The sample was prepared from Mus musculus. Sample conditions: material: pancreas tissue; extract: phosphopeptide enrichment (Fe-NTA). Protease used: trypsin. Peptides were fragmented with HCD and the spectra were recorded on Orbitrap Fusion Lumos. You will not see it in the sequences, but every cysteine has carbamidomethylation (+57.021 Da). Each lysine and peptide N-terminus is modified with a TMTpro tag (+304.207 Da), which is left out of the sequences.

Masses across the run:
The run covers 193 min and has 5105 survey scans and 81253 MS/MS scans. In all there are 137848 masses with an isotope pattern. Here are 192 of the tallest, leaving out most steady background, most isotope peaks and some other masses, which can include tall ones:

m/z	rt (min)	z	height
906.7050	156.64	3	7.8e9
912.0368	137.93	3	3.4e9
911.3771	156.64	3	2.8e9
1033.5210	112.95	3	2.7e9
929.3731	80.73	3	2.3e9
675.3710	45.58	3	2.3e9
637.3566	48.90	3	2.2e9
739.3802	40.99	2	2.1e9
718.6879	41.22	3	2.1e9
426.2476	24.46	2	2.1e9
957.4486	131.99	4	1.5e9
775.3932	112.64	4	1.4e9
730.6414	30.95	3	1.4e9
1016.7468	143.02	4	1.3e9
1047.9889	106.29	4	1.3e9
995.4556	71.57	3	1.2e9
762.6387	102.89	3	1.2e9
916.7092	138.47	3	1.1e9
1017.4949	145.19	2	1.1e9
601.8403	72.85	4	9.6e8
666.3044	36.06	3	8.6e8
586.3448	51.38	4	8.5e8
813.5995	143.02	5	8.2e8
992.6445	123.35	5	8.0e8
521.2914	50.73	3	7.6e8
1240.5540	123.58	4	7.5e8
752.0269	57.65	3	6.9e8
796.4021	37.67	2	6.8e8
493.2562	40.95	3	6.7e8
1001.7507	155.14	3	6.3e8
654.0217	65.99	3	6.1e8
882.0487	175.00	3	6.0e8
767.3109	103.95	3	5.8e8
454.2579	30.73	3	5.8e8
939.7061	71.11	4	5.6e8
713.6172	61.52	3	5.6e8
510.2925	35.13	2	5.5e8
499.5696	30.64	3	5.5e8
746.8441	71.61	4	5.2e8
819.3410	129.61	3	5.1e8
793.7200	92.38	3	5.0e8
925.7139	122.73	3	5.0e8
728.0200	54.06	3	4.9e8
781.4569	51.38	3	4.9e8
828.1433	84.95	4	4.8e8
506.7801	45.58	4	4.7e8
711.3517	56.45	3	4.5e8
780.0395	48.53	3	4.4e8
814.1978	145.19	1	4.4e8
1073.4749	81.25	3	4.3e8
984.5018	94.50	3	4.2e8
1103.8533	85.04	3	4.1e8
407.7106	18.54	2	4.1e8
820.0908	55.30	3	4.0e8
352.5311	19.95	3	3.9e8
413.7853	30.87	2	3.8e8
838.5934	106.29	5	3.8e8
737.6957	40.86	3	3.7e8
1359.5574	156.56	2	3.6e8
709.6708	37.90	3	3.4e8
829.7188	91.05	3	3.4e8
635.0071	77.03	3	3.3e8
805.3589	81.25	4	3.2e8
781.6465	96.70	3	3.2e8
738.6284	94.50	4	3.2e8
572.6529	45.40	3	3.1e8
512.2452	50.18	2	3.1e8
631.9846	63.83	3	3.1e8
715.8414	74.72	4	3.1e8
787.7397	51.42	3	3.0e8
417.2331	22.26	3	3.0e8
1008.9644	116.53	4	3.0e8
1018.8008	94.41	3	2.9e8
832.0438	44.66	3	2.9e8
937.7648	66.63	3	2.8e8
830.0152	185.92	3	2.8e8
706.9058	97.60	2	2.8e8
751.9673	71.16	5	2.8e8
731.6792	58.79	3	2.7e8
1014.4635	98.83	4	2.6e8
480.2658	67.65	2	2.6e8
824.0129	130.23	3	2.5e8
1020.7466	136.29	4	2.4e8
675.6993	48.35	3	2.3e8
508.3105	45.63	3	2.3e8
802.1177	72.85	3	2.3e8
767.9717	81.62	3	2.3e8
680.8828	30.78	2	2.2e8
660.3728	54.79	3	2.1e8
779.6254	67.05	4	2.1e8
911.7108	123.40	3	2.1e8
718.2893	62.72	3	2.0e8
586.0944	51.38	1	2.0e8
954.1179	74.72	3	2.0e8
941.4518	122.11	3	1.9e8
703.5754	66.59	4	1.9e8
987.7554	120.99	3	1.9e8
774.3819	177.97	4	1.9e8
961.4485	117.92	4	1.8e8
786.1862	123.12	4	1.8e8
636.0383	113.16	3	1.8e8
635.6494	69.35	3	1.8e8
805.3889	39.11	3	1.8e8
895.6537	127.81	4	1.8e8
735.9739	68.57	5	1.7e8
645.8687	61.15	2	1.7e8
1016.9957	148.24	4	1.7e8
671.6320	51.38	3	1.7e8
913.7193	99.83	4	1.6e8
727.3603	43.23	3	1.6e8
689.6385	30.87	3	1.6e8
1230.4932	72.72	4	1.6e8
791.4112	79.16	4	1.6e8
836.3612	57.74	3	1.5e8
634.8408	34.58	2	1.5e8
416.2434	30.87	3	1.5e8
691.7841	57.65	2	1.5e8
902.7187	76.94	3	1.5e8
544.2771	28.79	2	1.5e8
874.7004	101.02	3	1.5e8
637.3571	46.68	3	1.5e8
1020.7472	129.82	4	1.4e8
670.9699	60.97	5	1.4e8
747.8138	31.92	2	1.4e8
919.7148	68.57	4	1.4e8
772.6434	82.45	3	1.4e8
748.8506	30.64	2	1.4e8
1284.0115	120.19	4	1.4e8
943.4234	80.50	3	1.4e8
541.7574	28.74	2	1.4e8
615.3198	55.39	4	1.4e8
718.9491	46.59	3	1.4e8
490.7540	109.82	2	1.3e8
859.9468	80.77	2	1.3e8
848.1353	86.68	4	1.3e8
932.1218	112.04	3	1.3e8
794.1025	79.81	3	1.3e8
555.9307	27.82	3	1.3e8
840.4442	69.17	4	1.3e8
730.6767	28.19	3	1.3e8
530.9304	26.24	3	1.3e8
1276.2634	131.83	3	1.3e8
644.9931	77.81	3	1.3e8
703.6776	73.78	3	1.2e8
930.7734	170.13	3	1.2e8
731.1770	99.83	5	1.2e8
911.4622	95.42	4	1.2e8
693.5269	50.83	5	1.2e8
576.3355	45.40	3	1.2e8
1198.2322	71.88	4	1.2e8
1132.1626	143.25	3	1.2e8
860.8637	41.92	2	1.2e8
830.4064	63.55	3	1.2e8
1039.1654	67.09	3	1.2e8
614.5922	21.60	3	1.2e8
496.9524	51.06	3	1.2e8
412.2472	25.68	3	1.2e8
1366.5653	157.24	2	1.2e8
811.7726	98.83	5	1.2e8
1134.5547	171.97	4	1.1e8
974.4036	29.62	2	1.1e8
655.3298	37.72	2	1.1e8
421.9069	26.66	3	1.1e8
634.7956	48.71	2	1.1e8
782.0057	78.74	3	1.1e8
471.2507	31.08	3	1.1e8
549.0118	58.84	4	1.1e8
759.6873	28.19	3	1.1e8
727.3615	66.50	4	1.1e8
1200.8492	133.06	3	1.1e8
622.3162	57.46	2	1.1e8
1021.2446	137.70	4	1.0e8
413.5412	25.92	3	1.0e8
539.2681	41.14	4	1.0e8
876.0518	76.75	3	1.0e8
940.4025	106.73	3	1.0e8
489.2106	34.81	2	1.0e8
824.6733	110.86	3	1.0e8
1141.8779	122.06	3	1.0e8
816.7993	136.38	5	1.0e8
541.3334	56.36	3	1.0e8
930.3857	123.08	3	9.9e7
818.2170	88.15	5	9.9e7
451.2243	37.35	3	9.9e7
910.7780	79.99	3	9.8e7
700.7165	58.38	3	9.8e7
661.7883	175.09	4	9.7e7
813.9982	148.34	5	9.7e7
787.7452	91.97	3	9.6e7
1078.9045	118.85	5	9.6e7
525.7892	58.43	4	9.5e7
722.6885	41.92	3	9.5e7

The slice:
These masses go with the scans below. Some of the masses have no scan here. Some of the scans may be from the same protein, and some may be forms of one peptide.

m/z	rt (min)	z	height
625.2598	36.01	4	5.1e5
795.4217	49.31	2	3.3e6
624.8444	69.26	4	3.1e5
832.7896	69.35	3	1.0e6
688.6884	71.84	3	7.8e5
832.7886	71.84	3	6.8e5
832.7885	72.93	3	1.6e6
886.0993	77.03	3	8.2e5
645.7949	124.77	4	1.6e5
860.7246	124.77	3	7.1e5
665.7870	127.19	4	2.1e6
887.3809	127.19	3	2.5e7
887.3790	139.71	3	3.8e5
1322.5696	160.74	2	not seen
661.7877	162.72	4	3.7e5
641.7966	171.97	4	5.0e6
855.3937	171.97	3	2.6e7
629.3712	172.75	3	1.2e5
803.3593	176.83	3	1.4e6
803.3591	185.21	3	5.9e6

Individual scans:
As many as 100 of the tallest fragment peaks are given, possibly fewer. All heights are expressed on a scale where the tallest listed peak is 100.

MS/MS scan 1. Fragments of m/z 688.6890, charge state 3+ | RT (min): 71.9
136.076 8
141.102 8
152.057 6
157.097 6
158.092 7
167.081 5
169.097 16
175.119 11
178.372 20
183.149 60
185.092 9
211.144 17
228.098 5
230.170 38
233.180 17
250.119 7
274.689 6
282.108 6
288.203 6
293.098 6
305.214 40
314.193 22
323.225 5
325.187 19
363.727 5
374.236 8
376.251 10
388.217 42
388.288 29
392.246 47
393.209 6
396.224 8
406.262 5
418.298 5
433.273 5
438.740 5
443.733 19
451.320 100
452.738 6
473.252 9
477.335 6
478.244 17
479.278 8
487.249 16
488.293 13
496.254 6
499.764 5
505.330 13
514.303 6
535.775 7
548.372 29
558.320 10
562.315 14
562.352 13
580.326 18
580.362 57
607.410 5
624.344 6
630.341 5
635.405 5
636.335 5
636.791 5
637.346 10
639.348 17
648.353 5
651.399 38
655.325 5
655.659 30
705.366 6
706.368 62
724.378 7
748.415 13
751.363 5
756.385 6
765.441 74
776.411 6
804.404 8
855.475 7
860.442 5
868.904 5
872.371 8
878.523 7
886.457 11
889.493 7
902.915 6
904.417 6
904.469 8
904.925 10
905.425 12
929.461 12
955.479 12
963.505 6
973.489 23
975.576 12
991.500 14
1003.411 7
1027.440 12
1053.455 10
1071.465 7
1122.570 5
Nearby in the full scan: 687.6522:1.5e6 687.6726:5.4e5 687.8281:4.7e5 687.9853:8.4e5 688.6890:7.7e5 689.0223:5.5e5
Identified fragments:
- 451.32: y1
- 580.36: y2
- 651.40: y3
- 765.44: y4
- 878.52: y5
- 975.58: y6
- 488.29: y6(2+)
- 392.25: b1
- 479.28: b2
- 580.33: b3
- 637.35: b4
- 562.35: y2-H2O
- 748.42: y4-NH3
- 562.32: b3-H2O
- 706.37: b5-H3PO4
- 904.47: b7-H3PO4
- 991.50: b8-H3PO4
- 1071.47: b8-H2O
- 325.19: int. PIN
- 396.22: int. PINA
- 305.21: tag ion
First choice: SSTGS(+79.97)PTSPINAEK
Certainty: 0.80
Other possibilities: SSTGSPT(+79.97)SPINAEK (0.10); SSTGSPTS(+79.97)PINAEK (0.05)

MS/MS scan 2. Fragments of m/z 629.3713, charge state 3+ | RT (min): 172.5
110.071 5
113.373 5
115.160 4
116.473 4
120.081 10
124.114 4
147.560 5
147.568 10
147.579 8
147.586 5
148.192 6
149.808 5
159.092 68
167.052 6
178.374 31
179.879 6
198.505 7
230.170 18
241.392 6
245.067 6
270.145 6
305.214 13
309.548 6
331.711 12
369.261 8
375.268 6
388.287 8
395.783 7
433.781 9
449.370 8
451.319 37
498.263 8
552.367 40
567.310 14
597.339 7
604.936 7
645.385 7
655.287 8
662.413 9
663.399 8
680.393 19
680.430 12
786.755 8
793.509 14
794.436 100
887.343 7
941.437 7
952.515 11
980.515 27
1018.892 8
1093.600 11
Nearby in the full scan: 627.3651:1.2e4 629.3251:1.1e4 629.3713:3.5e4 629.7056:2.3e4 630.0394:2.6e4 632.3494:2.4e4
Identified fragments:
- 451.32: y1
- 552.37: y2
- 680.43: y3
- 793.51: y4
- 567.31: b2
- 680.39: b3
- 794.44: b4
- 980.52: b5
- 1093.60: b6
- 662.41: y3-H2O
- 663.40: y3-NH3
- 331.71: y3-H2O(2+)
- 952.52: a5
- 120.08: F immonium
- 159.09: W immonium
- 305.21: tag ion
First choice: DFINWLIQTK
Certainty: 0.99

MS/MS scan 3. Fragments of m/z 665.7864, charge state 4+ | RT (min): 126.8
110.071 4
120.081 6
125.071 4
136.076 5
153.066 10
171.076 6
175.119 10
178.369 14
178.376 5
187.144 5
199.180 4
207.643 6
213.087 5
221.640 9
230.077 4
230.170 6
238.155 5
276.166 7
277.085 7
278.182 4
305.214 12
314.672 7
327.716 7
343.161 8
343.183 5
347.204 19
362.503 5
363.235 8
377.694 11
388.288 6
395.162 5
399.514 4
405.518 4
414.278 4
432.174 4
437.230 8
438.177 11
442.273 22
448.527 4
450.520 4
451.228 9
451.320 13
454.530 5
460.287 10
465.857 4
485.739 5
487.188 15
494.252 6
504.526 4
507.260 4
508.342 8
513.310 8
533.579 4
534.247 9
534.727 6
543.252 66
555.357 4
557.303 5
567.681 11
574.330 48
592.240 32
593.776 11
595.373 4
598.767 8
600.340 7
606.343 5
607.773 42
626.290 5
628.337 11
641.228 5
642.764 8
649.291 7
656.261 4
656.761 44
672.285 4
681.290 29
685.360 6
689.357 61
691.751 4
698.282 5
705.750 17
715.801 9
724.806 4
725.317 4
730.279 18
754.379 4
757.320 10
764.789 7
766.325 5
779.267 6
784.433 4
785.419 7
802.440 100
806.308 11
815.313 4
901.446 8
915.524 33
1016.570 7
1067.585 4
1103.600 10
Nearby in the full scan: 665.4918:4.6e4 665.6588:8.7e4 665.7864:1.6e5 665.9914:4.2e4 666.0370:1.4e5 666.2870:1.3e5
Identified fragments:
- 175.12: y1
- 276.17: y2
- 347.20: y3
- 460.29: y4
- 574.33: y5
- 689.36: y6
- 802.44: y7
- 915.52: y8
- 1016.57: y9
- 1103.60: y10
- 442.27: b1
- 221.64: b1(2+)
- 513.31: b2
- 628.34: b3
- 314.67: b3(2+)
- 685.36: b4
- 343.18: b4(2+)
- 641.23: b8(2+)
- 705.75: b9(2+)
- 779.27: b10(2+)
- 557.30: y5-NH3
- 784.43: y7-H2O
- 785.42: y7-NH3
- 754.38: b5-H3PO4
- 377.69: b5-H3PO4(2+)
- 901.45: b6-H3PO4
- 451.23: b6-H3PO4(2+)
- 534.73: b7-H3PO4(2+)
- 592.24: b8-H3PO4(2+)
- 656.76: b9-H3PO4(2+)
- 730.28: b10-H3PO4(2+)
- 414.28: a1
- 600.34: a3
- 230.08: int. DN
- 277.09: int. EM(+15.99)
- 343.16: int. LDN
- 110.07: H immonium
- 120.08: F immonium
- 305.21: tag ion
First choice: HADGS(+79.97)FS(+79.97)DEM(+15.99)STILDNLATR
Certainty: 0.99

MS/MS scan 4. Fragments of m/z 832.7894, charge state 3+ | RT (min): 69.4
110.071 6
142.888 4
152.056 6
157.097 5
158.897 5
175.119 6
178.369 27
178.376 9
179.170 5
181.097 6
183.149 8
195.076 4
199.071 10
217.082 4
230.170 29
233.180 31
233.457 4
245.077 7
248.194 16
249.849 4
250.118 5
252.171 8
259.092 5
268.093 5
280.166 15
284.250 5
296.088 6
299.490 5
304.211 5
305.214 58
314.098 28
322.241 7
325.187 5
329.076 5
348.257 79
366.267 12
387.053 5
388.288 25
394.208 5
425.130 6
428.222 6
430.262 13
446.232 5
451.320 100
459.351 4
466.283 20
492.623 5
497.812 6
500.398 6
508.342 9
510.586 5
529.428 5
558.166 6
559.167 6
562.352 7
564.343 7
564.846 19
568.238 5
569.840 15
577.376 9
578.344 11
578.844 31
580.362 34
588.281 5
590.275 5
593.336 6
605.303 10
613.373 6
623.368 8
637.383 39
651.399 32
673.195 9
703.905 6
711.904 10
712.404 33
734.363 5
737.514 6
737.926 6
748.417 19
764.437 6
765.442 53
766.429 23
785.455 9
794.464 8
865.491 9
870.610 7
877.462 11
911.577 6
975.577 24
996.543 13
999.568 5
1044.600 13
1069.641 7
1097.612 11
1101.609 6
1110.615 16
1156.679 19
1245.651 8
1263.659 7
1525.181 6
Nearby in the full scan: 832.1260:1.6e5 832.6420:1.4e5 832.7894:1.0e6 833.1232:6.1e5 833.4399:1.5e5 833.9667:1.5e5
Identified fragments:
- 451.32: y1
- 580.36: y2
- 651.40: y3
- 765.44: y4
- 975.58: y6
- 737.51: b1
- 911.58: b3
- 1069.64: b5
- 1156.68: b6
- 578.84: b6(2+)
- 562.35: y2-H2O
- 748.42: y4-NH3
- 1044.60: y7-H3PO4
- 734.36: y11-NH3(2+)
- 497.81: b4-H2O(2+)
- 569.84: b6-H2O(2+)
- 712.40: b9-H3PO4(2+)
- 325.19: int. PIN
- 305.21: tag ion
First choice: KSSTGSPTS(+79.97)PINAEK
Certainty: 0.95

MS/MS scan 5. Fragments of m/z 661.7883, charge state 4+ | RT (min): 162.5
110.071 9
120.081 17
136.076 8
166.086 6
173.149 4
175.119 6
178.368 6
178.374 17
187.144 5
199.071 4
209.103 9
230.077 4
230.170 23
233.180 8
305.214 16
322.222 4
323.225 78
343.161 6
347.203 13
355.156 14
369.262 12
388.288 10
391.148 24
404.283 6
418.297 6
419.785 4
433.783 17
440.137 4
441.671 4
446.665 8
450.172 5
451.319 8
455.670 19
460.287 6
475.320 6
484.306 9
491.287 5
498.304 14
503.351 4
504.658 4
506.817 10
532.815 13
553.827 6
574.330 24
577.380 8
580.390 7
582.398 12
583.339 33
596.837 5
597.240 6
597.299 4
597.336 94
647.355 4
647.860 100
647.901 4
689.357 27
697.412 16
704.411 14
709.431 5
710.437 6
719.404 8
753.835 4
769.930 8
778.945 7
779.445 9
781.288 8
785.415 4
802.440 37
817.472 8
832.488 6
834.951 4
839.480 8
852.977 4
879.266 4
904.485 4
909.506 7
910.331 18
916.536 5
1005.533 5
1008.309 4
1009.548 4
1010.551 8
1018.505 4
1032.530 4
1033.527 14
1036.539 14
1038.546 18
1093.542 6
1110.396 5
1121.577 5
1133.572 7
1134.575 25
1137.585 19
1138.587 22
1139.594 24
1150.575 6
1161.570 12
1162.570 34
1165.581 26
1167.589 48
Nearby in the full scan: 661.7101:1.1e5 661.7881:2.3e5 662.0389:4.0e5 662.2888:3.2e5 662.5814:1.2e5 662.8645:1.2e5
Identified fragments:
- 175.12: y1
- 347.20: y3
- 460.29: y4
- 574.33: y5
- 689.36: y6
- 802.44: y7
- 785.42: y7-NH3
- 110.07: H immonium
- 120.08: F immonium
- 305.21: tag ion
First choice: HADGS(+79.97)FS(+79.97)DEMSTILDNLATR
Certainty: 0.30
Other possibilities: HADGSFSDEMS(+79.97)T(+79.97)ILDNLATR (0.20); HADGSFS(+79.97)DEMS(+79.97)TILDNLATR (0.15); HADGS(+79.97)FSDEMS(+79.97)TILDNLATR (0.15); other (0.20)

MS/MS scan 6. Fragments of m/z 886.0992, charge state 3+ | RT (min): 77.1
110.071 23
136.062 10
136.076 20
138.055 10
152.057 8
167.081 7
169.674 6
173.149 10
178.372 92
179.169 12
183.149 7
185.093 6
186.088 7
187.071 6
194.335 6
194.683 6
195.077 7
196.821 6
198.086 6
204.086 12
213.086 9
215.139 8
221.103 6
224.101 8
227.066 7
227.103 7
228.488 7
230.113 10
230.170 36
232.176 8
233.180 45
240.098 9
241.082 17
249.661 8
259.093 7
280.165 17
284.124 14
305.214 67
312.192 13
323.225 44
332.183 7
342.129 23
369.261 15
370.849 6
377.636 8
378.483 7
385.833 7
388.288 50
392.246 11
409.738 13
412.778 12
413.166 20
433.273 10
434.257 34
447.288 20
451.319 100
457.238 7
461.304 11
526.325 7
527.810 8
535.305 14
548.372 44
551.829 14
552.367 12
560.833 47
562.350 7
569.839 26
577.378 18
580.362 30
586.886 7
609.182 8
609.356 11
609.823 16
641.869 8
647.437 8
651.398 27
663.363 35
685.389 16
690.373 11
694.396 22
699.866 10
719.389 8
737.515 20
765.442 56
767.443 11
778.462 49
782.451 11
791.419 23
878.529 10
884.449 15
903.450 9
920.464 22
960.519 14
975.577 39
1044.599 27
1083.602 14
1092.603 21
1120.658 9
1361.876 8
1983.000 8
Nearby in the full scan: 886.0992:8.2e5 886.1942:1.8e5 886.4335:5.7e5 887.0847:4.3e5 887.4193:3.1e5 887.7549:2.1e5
Compared with scan 4, the neutral mass is about 159.93 Da heavier. Recurring here: that scan's b1, y1, y2, y3, y4 and y6.
Identified fragments:
- 451.32: y1
- 580.36: y2
- 651.40: y3
- 765.44: y4
- 878.53: y5
- 975.58: y6
- 737.52: b1
- 369.26: b1(2+)
- 412.78: b2(2+)
- 1092.60: b4
- 562.35: y2-H2O
- 1044.60: y7-H3PO4
- 447.29: b3-H3PO4(2+)
- 526.33: b5-H3PO4(2+)
- 609.82: b6-H3PO4(2+)
- 305.21: tag ion
First choice: KSS(+79.97)TGS(+79.97)PTS(+79.97)PINAEK
Certainty: 0.85
Other possibilities: KSS(+79.97)TGSPT(+79.97)S(+79.97)PINAEK (0.05)

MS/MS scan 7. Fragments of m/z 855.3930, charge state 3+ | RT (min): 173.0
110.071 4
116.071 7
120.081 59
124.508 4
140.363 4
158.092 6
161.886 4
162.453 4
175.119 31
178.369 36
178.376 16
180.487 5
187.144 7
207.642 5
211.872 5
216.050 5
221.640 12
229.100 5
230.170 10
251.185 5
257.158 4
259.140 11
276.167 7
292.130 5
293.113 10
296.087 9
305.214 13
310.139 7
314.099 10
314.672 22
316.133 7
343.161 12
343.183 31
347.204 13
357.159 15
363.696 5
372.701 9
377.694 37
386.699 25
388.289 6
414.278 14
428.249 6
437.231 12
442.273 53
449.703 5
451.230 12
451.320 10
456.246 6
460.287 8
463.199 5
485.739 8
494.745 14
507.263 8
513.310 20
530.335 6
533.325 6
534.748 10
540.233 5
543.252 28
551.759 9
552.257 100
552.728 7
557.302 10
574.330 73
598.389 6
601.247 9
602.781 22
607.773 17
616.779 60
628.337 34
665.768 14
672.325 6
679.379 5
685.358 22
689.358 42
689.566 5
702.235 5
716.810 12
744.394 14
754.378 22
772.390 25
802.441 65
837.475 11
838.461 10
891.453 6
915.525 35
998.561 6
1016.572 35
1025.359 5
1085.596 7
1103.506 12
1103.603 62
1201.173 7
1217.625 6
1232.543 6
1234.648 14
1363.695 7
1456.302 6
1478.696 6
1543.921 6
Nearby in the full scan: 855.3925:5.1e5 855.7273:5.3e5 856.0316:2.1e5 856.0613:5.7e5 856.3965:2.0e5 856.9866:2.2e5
Compared with scan 3, the neutral mass is about 95.96 Da lighter. The peaks in common include that scan's y3, y4, y5, y6, y7, y8, y9 and y10.
Identified fragments:
- 175.12: y1
- 276.17: y2
- 347.20: y3
- 460.29: y4
- 574.33: y5
- 689.36: y6
- 802.44: y7
- 915.53: y8
- 1016.57: y9
- 1103.60: y10
- 1234.65: y11
- 1363.70: y12
- 442.27: b1
- 221.64: b1(2+)
- 513.31: b2
- 257.16: b2(2+)
- 628.34: b3
- 314.67: b3(2+)
- 685.36: b4
- 343.18: b4(2+)
- 772.39: b5
- 386.70: b5(2+)
- 601.25: b8(2+)
- 665.77: b9(2+)
- 158.09: y1-NH3
- 259.14: y2-NH3
- 557.30: y5-NH3
- 672.33: y6-NH3
- 998.56: y9-H2O
- 1085.60: y10-H2O
- 1217.63: y11-NH3
- 754.38: b5-H2O
- 377.69: b5-H2O(2+)
- 451.23: b6-H2O(2+)
- 494.75: b7-H3PO4(2+)
- 1103.51: b8-H3PO4
- 552.26: b8-H3PO4(2+)
- 1232.54: b9-H3PO4
- 616.78: b9-H3PO4(2+)
- 414.28: a1
- 744.39: a5
- 292.13: int. GSF
- 343.16: int. LDN
- 456.25: int. ILDN
- 110.07: H immonium
- 120.08: F immonium
- 305.21: tag ion
First choice: HADGSFS(+79.97)DEMSTILDNLATR
Certainty: 0.85
Other possibilities: HADGS(+79.97)FSDEMSTILDNLATR (0.10)

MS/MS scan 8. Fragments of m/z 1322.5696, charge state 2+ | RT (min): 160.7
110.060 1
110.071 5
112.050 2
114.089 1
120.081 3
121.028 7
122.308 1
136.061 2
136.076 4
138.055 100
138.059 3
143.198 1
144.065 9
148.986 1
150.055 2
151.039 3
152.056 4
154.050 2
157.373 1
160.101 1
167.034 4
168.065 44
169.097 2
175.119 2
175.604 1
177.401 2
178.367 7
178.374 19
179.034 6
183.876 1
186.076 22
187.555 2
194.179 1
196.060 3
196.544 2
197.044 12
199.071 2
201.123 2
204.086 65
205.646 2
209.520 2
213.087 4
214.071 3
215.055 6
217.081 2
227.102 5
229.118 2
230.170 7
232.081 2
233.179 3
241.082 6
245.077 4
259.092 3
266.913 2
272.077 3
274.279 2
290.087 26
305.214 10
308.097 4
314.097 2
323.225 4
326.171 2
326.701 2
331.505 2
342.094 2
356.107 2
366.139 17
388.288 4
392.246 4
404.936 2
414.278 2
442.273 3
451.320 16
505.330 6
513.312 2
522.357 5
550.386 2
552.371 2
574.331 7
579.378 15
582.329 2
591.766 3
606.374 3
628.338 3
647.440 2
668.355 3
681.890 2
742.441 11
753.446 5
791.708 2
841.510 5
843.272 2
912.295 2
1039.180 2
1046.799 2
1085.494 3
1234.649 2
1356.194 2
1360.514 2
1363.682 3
Compared with scan 7, the neutral mass is about 79.97 Da heavier. The peaks in common include scan 7's b1, b2, b3, y1, y5, y11 and y12.
Identified fragments:
- 175.12: y1
- 574.33: y5
- 1234.65: y11
- 1363.68: y12
- 442.27: b1
- 513.31: b2
- 628.34: b3
- 414.28: a1
- 110.07: H immonium
- 120.08: F immonium
- 305.21: tag ion
First choice: HADGS(+79.97)FS(+79.97)DEMSTILDNLATR
Certainty: 0.90

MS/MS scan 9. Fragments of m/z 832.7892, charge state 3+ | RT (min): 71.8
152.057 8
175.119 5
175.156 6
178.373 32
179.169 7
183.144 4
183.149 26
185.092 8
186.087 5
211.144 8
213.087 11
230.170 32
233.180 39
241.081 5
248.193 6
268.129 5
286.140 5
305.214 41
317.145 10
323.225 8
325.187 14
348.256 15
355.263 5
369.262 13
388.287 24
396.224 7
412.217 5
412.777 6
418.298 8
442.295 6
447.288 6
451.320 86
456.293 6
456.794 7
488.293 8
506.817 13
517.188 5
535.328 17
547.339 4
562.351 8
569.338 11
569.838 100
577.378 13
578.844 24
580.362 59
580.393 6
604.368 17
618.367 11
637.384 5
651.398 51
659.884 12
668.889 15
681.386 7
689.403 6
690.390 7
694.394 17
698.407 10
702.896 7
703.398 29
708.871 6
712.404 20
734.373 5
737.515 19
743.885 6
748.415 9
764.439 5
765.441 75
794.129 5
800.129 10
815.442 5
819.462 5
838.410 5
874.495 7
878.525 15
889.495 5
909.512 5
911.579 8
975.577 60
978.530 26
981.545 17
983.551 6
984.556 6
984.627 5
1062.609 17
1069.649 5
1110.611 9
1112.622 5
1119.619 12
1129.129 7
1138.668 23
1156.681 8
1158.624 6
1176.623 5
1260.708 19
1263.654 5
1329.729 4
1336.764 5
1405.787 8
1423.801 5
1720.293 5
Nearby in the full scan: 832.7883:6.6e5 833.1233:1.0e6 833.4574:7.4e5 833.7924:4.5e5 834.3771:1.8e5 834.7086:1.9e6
The same precursor as scan 4, but 2 min later. A modification may sit on another residue here, which would move the fragments between the two sites. Recurring here: that scan's b1, b3, b5, y1, y2, y3, y4 and y6.
Identified fragments:
- 451.32: y1
- 580.36: y2
- 651.40: y3
- 765.44: y4
- 878.53: y5
- 975.58: y6
- 488.29: y6(2+)
- 1062.61: y7
- 1260.71: y9
- 737.52: b1
- 369.26: b1(2+)
- 412.78: b2(2+)
- 911.58: b3
- 456.29: b3(2+)
- 506.82: b4(2+)
- 1069.65: b5
- 535.33: b5(2+)
- 562.35: y2-H2O
- 748.42: y4-NH3
- 1329.73: y10-H3PO4
- 447.29: b3-H2O(2+)
- 1138.67: b6-H3PO4
- 569.84: b6-H3PO4(2+)
- 618.37: b7-H3PO4(2+)
- 1336.76: b8-H3PO4
- 668.89: b8-H3PO4(2+)
- 708.87: b8-H2O(2+)
- 1423.80: b9-H3PO4
- 712.40: b9-H3PO4(2+)
- 874.50: b12-H3PO4(2+)
- 800.13: p-H3PO4(3+)
- 183.15: int. PI-CO
- 185.09: int. SP
- 186.09: int. NA
- 211.14: int. PI
- 268.13: int. PTS-H2O
- 286.14: int. PTS
- 325.19: int. PIN
- 396.22: int. PINA
- 412.22: int. SPIN
- 305.21: tag ion
- 456.79: b3(2+) isotope
First choice: KSSTGS(+79.97)PTSPINAEK
Certainty: 0.98

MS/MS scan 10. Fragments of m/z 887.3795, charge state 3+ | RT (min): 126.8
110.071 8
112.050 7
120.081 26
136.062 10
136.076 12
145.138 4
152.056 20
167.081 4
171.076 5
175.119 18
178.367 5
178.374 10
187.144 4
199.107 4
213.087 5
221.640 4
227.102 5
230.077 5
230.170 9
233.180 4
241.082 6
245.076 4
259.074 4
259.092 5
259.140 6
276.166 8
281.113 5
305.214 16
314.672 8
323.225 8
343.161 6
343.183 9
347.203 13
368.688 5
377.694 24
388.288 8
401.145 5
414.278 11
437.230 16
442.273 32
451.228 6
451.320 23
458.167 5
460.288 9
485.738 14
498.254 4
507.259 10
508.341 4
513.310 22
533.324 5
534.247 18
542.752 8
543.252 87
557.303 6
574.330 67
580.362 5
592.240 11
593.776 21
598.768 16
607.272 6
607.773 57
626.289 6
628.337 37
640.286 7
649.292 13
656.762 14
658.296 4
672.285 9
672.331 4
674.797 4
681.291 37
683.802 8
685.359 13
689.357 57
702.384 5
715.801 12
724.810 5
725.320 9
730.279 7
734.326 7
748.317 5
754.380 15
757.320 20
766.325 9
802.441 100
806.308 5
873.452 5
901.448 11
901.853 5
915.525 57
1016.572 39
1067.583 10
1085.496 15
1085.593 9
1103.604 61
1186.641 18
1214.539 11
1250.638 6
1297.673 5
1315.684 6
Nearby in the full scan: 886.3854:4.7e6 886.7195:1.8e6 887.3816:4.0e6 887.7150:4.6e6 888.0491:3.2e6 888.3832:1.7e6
The same neutral mass as scan 3, in a different charge state and at about the same time. The peaks in common include that scan's y3, y4, y5, y6, y7, y8, y9 and y10.
Identified fragments:
- 175.12: y1
- 276.17: y2
- 347.20: y3
- 460.29: y4
- 574.33: y5
- 689.36: y6
- 802.44: y7
- 915.53: y8
- 1016.57: y9
- 1103.60: y10
- 1250.64: y11
- 442.27: b1
- 221.64: b1(2+)
- 513.31: b2
- 628.34: b3
- 314.67: b3(2+)
- 685.36: b4
- 343.18: b4(2+)
- 259.14: y2-NH3
- 557.30: y5-NH3
- 672.33: y6-NH3
- 1085.59: y10-H2O
- 1186.64: y11-CH4SO
- 1315.68: y12-CH4SO
- 754.38: b5-H3PO4
- 377.69: b5-H3PO4(2+)
- 901.45: b6-H3PO4
- 451.23: b6-H3PO4(2+)
- 592.24: b8-H3PO4(2+)
- 656.76: b9-H3PO4(2+)
- 730.28: b10-H3PO4(2+)
- 414.28: a1
- 230.08: int. DN
- 245.08: int. DE
- 343.16: int. LDN
- 110.07: H immonium
- 120.08: F immonium
- 305.21: tag ion
First choice: HADGS(+79.97)FS(+79.97)DEM(+15.99)STILDNLATR
Certainty: 0.99

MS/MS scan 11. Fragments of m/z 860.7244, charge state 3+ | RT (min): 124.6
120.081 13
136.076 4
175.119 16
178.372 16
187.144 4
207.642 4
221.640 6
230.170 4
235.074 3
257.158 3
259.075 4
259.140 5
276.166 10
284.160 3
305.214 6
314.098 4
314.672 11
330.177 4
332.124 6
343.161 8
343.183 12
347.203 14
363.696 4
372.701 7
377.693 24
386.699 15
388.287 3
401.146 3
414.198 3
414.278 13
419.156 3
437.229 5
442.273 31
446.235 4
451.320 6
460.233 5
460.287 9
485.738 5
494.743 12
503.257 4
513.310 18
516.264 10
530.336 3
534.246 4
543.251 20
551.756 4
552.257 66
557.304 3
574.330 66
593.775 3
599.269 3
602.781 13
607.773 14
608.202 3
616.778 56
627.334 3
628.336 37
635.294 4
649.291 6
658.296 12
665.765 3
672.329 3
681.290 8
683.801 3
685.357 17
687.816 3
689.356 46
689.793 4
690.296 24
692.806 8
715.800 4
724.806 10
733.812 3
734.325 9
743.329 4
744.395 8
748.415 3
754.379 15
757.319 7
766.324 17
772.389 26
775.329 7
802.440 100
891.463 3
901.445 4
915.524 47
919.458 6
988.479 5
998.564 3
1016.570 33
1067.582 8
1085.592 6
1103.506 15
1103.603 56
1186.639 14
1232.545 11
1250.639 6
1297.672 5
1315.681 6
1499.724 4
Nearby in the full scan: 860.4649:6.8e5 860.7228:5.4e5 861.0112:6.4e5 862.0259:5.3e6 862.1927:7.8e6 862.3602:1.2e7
Against scan 3, the neutral mass is about 79.97 Da lighter. The peaks in common include scan 3's y3, y4, y5, y6, y7, y8, y9 and y10. Moved by the same mass, divided by the ion's charge: that scan's b9(2+) to 665.77.
Identified fragments:
- 175.12: y1
- 276.17: y2
- 347.20: y3
- 460.29: y4
- 574.33: y5
- 689.36: y6
- 802.44: y7
- 915.52: y8
- 1016.57: y9
- 1103.60: y10
- 1250.64: y11
- 442.27: b1
- 221.64: b1(2+)
- 513.31: b2
- 257.16: b2(2+)
- 628.34: b3
- 314.67: b3(2+)
- 685.36: b4
- 343.18: b4(2+)
- 772.39: b5
- 386.70: b5(2+)
- 919.46: b6
- 460.23: b6(2+)
- 665.77: b9(2+)
- 259.14: y2-NH3
- 330.18: y3-NH3
- 557.30: y5-NH3
- 672.33: y6-NH3
- 998.56: y9-H2O
- 1085.59: y10-H2O
- 1186.64: y11-CH4SO
- 1315.68: y12-CH4SO
- 754.38: b5-H2O
- 377.69: b5-H2O(2+)
- 901.45: b6-H2O
- 988.48: b7-H3PO4
- 494.74: b7-H3PO4(2+)
- 1103.51: b8-H3PO4
- 552.26: b8-H3PO4(2+)
- 1232.55: b9-H3PO4
- 616.78: b9-H3PO4(2+)
- 690.30: b10-H3PO4(2+)
- 733.81: b11-H3PO4(2+)
- 414.28: a1
- 744.40: a5
- 891.46: a6
- 235.07: int. M(+15.99)S
- 343.16: int. LDN
- 414.20: int. DNLA
- 120.08: F immonium
- 305.21: tag ion
First choice: HADGSFS(+79.97)DEM(+15.99)STILDNLATR
Certainty: 0.99

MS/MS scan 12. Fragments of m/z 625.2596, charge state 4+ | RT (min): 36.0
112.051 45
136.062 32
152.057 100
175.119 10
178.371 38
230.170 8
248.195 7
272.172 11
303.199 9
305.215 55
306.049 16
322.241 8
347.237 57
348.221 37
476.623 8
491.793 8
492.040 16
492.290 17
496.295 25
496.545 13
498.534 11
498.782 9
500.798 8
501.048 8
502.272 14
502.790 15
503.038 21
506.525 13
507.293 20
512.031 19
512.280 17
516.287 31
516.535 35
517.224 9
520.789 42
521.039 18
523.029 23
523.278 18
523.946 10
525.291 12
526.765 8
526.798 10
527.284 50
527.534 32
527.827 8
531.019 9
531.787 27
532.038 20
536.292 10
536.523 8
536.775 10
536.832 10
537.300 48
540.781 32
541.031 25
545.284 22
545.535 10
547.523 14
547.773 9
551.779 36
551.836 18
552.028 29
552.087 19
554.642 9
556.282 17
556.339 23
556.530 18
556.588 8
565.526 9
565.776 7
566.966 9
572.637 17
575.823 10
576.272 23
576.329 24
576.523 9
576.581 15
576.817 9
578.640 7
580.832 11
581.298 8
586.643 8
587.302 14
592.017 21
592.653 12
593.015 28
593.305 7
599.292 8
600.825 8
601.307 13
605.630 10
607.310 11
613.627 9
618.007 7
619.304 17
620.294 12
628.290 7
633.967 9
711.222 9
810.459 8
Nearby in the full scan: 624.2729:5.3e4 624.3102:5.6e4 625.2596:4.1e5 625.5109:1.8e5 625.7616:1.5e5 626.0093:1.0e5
Identified fragments: nothing assigned
First choice: not identified

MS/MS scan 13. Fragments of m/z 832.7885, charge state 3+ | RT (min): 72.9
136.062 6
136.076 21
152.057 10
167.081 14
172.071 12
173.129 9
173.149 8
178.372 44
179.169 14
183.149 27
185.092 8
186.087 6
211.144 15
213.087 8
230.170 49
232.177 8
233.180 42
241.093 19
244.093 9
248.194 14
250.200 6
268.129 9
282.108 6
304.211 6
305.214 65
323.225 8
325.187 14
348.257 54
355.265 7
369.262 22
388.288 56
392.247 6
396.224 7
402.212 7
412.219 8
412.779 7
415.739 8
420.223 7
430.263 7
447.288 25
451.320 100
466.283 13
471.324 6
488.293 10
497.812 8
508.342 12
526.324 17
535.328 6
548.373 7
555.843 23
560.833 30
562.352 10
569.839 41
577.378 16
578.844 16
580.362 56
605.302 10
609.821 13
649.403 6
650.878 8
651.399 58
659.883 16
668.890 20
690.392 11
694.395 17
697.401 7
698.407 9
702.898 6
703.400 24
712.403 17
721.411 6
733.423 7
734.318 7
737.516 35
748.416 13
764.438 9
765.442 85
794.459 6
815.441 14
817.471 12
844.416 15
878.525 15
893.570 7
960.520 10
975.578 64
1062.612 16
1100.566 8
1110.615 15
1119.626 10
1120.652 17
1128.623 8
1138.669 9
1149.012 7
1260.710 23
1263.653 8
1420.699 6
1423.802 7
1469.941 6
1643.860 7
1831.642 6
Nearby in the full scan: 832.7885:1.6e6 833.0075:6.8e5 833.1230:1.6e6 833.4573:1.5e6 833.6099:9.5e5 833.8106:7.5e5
Same precursor as scan 9. A modification may sit on another residue here, which would move the fragments between the two sites. The peaks in common include that scan's y2, y3, y4, y5, y6, y6(2+), y7 and y9.
Identified fragments:
- 451.32: y1
- 580.36: y2
- 651.40: y3
- 765.44: y4
- 878.53: y5
- 975.58: y6
- 488.29: y6(2+)
- 1062.61: y7
- 1260.71: y9
- 737.52: b1
- 369.26: b1(2+)
- 412.78: b2(2+)
- 562.35: y2-H2O
- 748.42: y4-NH3
- 893.57: b3-H3PO4
- 447.29: b3-H3PO4(2+)
- 497.81: b4-H3PO4(2+)
- 526.32: b5-H3PO4(2+)
- 1138.67: b6-H3PO4
- 569.84: b6-H3PO4(2+)
- 609.82: b6-H2O(2+)
- 668.89: b8-H3PO4(2+)
- 1423.80: b9-H3PO4
- 712.40: b9-H3PO4(2+)
- 817.47: b11-H3PO4(2+)
- 167.08: int. SP-H2O
- 183.15: int. PI-CO
- 185.09: int. SP
- 186.09: int. NA
- 211.14: int. PI
- 325.19: int. PIN
- 396.22: int. PINA
- 412.22: int. SPIN
- 305.21: tag ion
First choice: KSS(+79.97)TGSPTSPINAEK
Certainty: 0.95

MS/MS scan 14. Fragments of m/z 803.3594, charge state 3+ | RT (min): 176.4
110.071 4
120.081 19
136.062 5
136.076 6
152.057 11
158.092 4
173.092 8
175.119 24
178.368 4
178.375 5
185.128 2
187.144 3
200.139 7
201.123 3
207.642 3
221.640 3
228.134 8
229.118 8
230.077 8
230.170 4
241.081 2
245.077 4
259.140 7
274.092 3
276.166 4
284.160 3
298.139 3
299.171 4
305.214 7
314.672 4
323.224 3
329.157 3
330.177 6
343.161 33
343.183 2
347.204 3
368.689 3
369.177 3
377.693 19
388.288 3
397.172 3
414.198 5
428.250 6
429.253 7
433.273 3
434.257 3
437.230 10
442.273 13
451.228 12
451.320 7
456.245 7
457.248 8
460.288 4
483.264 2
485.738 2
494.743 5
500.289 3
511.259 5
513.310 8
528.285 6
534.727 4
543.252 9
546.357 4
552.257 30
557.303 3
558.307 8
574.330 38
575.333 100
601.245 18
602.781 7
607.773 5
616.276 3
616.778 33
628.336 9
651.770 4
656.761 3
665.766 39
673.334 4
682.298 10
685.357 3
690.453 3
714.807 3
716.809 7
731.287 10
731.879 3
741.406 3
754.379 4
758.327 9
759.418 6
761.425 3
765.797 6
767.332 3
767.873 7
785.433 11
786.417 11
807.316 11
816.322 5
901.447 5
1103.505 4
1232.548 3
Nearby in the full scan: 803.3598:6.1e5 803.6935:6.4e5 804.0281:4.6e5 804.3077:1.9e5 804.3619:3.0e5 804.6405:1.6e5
Compared with scan 7, this peptide measures about 156.10 Da lighter. The peaks in common include that scan's b1(2+), b2, b3, b3(2+), b4, b4(2+), b8(2+) and b9(2+). Moved by the same mass: scan 7's y8 to 759.42 (y7 here).
Identified fragments:
- 759.42: y7
- 442.27: b1
- 221.64: b1(2+)
- 513.31: b2
- 628.34: b3
- 314.67: b3(2+)
- 685.36: b4
- 343.18: b4(2+)
- 601.25: b8(2+)
- 665.77: b9(2+)
- 731.29: b10(2+)
- 173.09: y2-H2O
- 741.41: y7-H2O
- 754.38: b5-H3PO4
- 377.69: b5-H3PO4(2+)
- 901.45: b6-H3PO4
- 451.23: b6-H3PO4(2+)
- 494.74: b7-H3PO4(2+)
- 534.73: b7-H2O(2+)
- 1103.51: b8-H3PO4
- 552.26: b8-H3PO4(2+)
- 1232.55: b9-H3PO4
- 616.78: b9-H3PO4(2+)
- 656.76: b9-H2O(2+)
- 682.30: b10-H3PO4(2+)
- 765.80: b11-H2O(2+)
- 816.32: b12-H2O(2+)
- 299.17: int. NLA
- 343.16: int. LDN
- 414.20: int. DNLA
- 456.25: int. ILDN
- 110.07: H immonium
- 120.08: F immonium
- 305.21: tag ion
First choice: HADGS(+79.97)FSDEMSTILDNLAT
Certainty: 0.99

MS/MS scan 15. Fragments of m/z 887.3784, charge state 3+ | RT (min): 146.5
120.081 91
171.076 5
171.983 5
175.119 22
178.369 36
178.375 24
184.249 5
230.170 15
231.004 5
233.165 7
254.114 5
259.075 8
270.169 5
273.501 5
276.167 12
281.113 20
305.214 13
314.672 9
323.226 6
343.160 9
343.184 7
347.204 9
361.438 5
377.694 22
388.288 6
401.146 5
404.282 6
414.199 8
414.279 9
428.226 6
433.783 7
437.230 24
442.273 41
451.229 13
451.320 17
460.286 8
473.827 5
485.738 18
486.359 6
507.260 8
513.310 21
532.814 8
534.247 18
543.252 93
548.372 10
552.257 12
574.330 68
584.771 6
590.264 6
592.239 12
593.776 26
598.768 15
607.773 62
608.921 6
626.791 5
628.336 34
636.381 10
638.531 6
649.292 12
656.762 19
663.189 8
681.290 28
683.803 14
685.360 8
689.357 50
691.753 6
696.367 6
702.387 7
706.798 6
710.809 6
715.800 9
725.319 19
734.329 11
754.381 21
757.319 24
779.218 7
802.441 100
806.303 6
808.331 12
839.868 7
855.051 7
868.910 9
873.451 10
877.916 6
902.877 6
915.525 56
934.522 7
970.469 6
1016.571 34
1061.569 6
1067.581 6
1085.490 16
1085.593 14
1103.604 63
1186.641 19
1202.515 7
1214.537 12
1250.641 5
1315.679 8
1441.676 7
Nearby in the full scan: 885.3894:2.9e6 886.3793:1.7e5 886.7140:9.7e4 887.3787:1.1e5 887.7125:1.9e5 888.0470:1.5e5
The same neutral mass as scan 3, at another charge, but 20 min later. Recurring here: scan 3's y3, y4, y5, y6, y7, y8, y9 and y10.
Identified fragments:
- 175.12: y1
- 276.17: y2
- 347.20: y3
- 460.29: y4
- 574.33: y5
- 689.36: y6
- 802.44: y7
- 915.53: y8
- 1016.57: y9
- 1103.60: y10
- 1250.64: y11
- 442.27: b1
- 513.31: b2
- 628.34: b3
- 314.67: b3(2+)
- 685.36: b4
- 343.18: b4(2+)
- 1085.59: y10-H2O
- 1186.64: y11-CH4SO
- 1315.68: y12-CH4SO
- 754.38: b5-H3PO4
- 377.69: b5-H3PO4(2+)
- 451.23: b6-H3PO4(2+)
- 592.24: b8-H3PO4(2+)
- 656.76: b9-H3PO4(2+)
- 414.28: a1
- 343.16: int. LDN
- 414.20: int. DNLA
- 120.08: F immonium
- 305.21: tag ion
First choice: HADGS(+79.97)FS(+79.97)DEM(+15.99)STILDNLATR
Certainty: 0.99

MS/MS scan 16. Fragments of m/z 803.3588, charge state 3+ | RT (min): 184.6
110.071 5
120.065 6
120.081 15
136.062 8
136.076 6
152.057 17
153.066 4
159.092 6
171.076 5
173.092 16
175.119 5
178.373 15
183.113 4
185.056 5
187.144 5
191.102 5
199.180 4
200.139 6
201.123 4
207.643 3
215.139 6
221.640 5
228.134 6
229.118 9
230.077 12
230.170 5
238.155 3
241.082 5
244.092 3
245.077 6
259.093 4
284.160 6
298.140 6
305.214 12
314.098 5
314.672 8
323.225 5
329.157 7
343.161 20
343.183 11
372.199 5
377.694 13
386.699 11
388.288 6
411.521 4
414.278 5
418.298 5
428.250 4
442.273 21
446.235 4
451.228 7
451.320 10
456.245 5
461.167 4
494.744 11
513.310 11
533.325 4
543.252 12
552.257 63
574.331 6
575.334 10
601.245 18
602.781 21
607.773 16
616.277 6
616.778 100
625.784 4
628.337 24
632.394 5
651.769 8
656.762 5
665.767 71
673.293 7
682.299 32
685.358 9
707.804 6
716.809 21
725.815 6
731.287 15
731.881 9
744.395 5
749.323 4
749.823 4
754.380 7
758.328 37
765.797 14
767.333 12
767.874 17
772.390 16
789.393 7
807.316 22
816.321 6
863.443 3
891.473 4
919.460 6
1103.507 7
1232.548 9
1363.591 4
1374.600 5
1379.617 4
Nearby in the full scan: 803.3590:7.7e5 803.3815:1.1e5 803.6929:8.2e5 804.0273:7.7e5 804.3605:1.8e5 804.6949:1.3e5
Same precursor as scan 14, but 8 min later. A modification may sit on another residue here, which would move the fragments between the two sites. Shared peaks include scan 14's b2, b3, b3(2+), b4, b4(2+), b8(2+), b9(2+) and b10(2+).
Identified fragments:
- 120.07: y1
- 191.10: y2
- 442.27: b1
- 221.64: b1(2+)
- 513.31: b2
- 628.34: b3
- 314.67: b3(2+)
- 685.36: b4
- 343.18: b4(2+)
- 772.39: b5
- 386.70: b5(2+)
- 919.46: b6
- 601.25: b8(2+)
- 665.77: b9(2+)
- 731.29: b10(2+)
- 173.09: y2-H2O
- 754.38: b5-H2O
- 377.69: b5-H2O(2+)
- 451.23: b6-H2O(2+)
- 494.74: b7-H3PO4(2+)
- 1103.51: b8-H3PO4
- 552.26: b8-H3PO4(2+)
- 1232.55: b9-H3PO4
- 616.78: b9-H3PO4(2+)
- 656.76: b9-H2O(2+)
- 1363.59: b10-H3PO4
- 682.30: b10-H3PO4(2+)
- 725.82: b11-H3PO4(2+)
- 765.80: b11-H2O(2+)
- 816.32: b12-H2O(2+)
- 414.28: a1
- 744.40: a5
- 187.14: int. TI-CO
- 200.14: int. NL-CO
- 201.12: int. LD-CO
- 215.14: int. TI
- 228.13: int. NL
- 229.12: int. LD
- 230.08: int. DN
- 244.09: int. ADG
- 245.08: int. DE
- 343.16: int. LDN
- 456.25: int. ILDN
- 110.07: H immonium
- 120.08: F immonium
- 305.21: tag ion
First choice: HADGSFS(+79.97)DEMSTILDNLAT
Certainty: 0.95

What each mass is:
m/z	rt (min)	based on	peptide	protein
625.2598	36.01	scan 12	no label	-
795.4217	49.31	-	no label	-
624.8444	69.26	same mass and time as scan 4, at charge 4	KSSTGSPTS(+79.97)PINAEK	Mylk
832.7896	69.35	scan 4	KSSTGSPTS(+79.97)PINAEK	Mylk
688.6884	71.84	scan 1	SSTGS(+79.97)PTSPINAEK (site uncertain)	Mylk
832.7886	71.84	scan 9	KSSTGS(+79.97)PTSPINAEK	Mylk
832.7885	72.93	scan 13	KSS(+79.97)TGSPTSPINAEK	Mylk
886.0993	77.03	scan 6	KSS(+79.97)TGS(+79.97)PTS(+79.97)PINAEK (site uncertain)	Mylk
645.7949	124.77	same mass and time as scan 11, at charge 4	HADGSFS(+79.97)DEM(+15.99)STILDNLATR	Gcg
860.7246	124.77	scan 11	HADGSFS(+79.97)DEM(+15.99)STILDNLATR	Gcg
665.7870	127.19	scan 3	HADGS(+79.97)FS(+79.97)DEM(+15.99)STILDNLATR	Gcg
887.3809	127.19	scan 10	HADGS(+79.97)FS(+79.97)DEM(+15.99)STILDNLATR	Gcg
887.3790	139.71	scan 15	HADGS(+79.97)FS(+79.97)DEM(+15.99)STILDNLATR	Gcg
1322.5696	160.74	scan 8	HADGS(+79.97)FS(+79.97)DEMSTILDNLATR	Gcg
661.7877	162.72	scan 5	HADGS(+79.97)FS(+79.97)DEMSTILDNLATR (only a guess)	Gcg, if the peptide is right
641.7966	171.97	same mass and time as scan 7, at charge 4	HADGSFS(+79.97)DEMSTILDNLATR (site uncertain)	Gcg
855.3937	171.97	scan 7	HADGSFS(+79.97)DEMSTILDNLATR (site uncertain)	Gcg
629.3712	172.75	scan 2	DFINWLIQTK	Gcg
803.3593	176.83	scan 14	HADGS(+79.97)FSDEMSTILDNLAT	Gcg
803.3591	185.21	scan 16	HADGSFS(+79.97)DEMSTILDNLAT	Gcg

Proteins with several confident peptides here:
- Scans 1, 4, 6, 9 and 13: 2 peptides of Myosin light chain kinase, smooth muscle (Mylk, Q6PDN3). These scans cover residues 1793-1807 of its 1941 residues.
- Scans 2, 3, 7, 8, 10, 11, 14, 15 and 16: 3 peptides of Pro-glucagon (Gcg, P55095). These scans cover residues 146-175 of its 180 residues. Scan 5 may belong here too.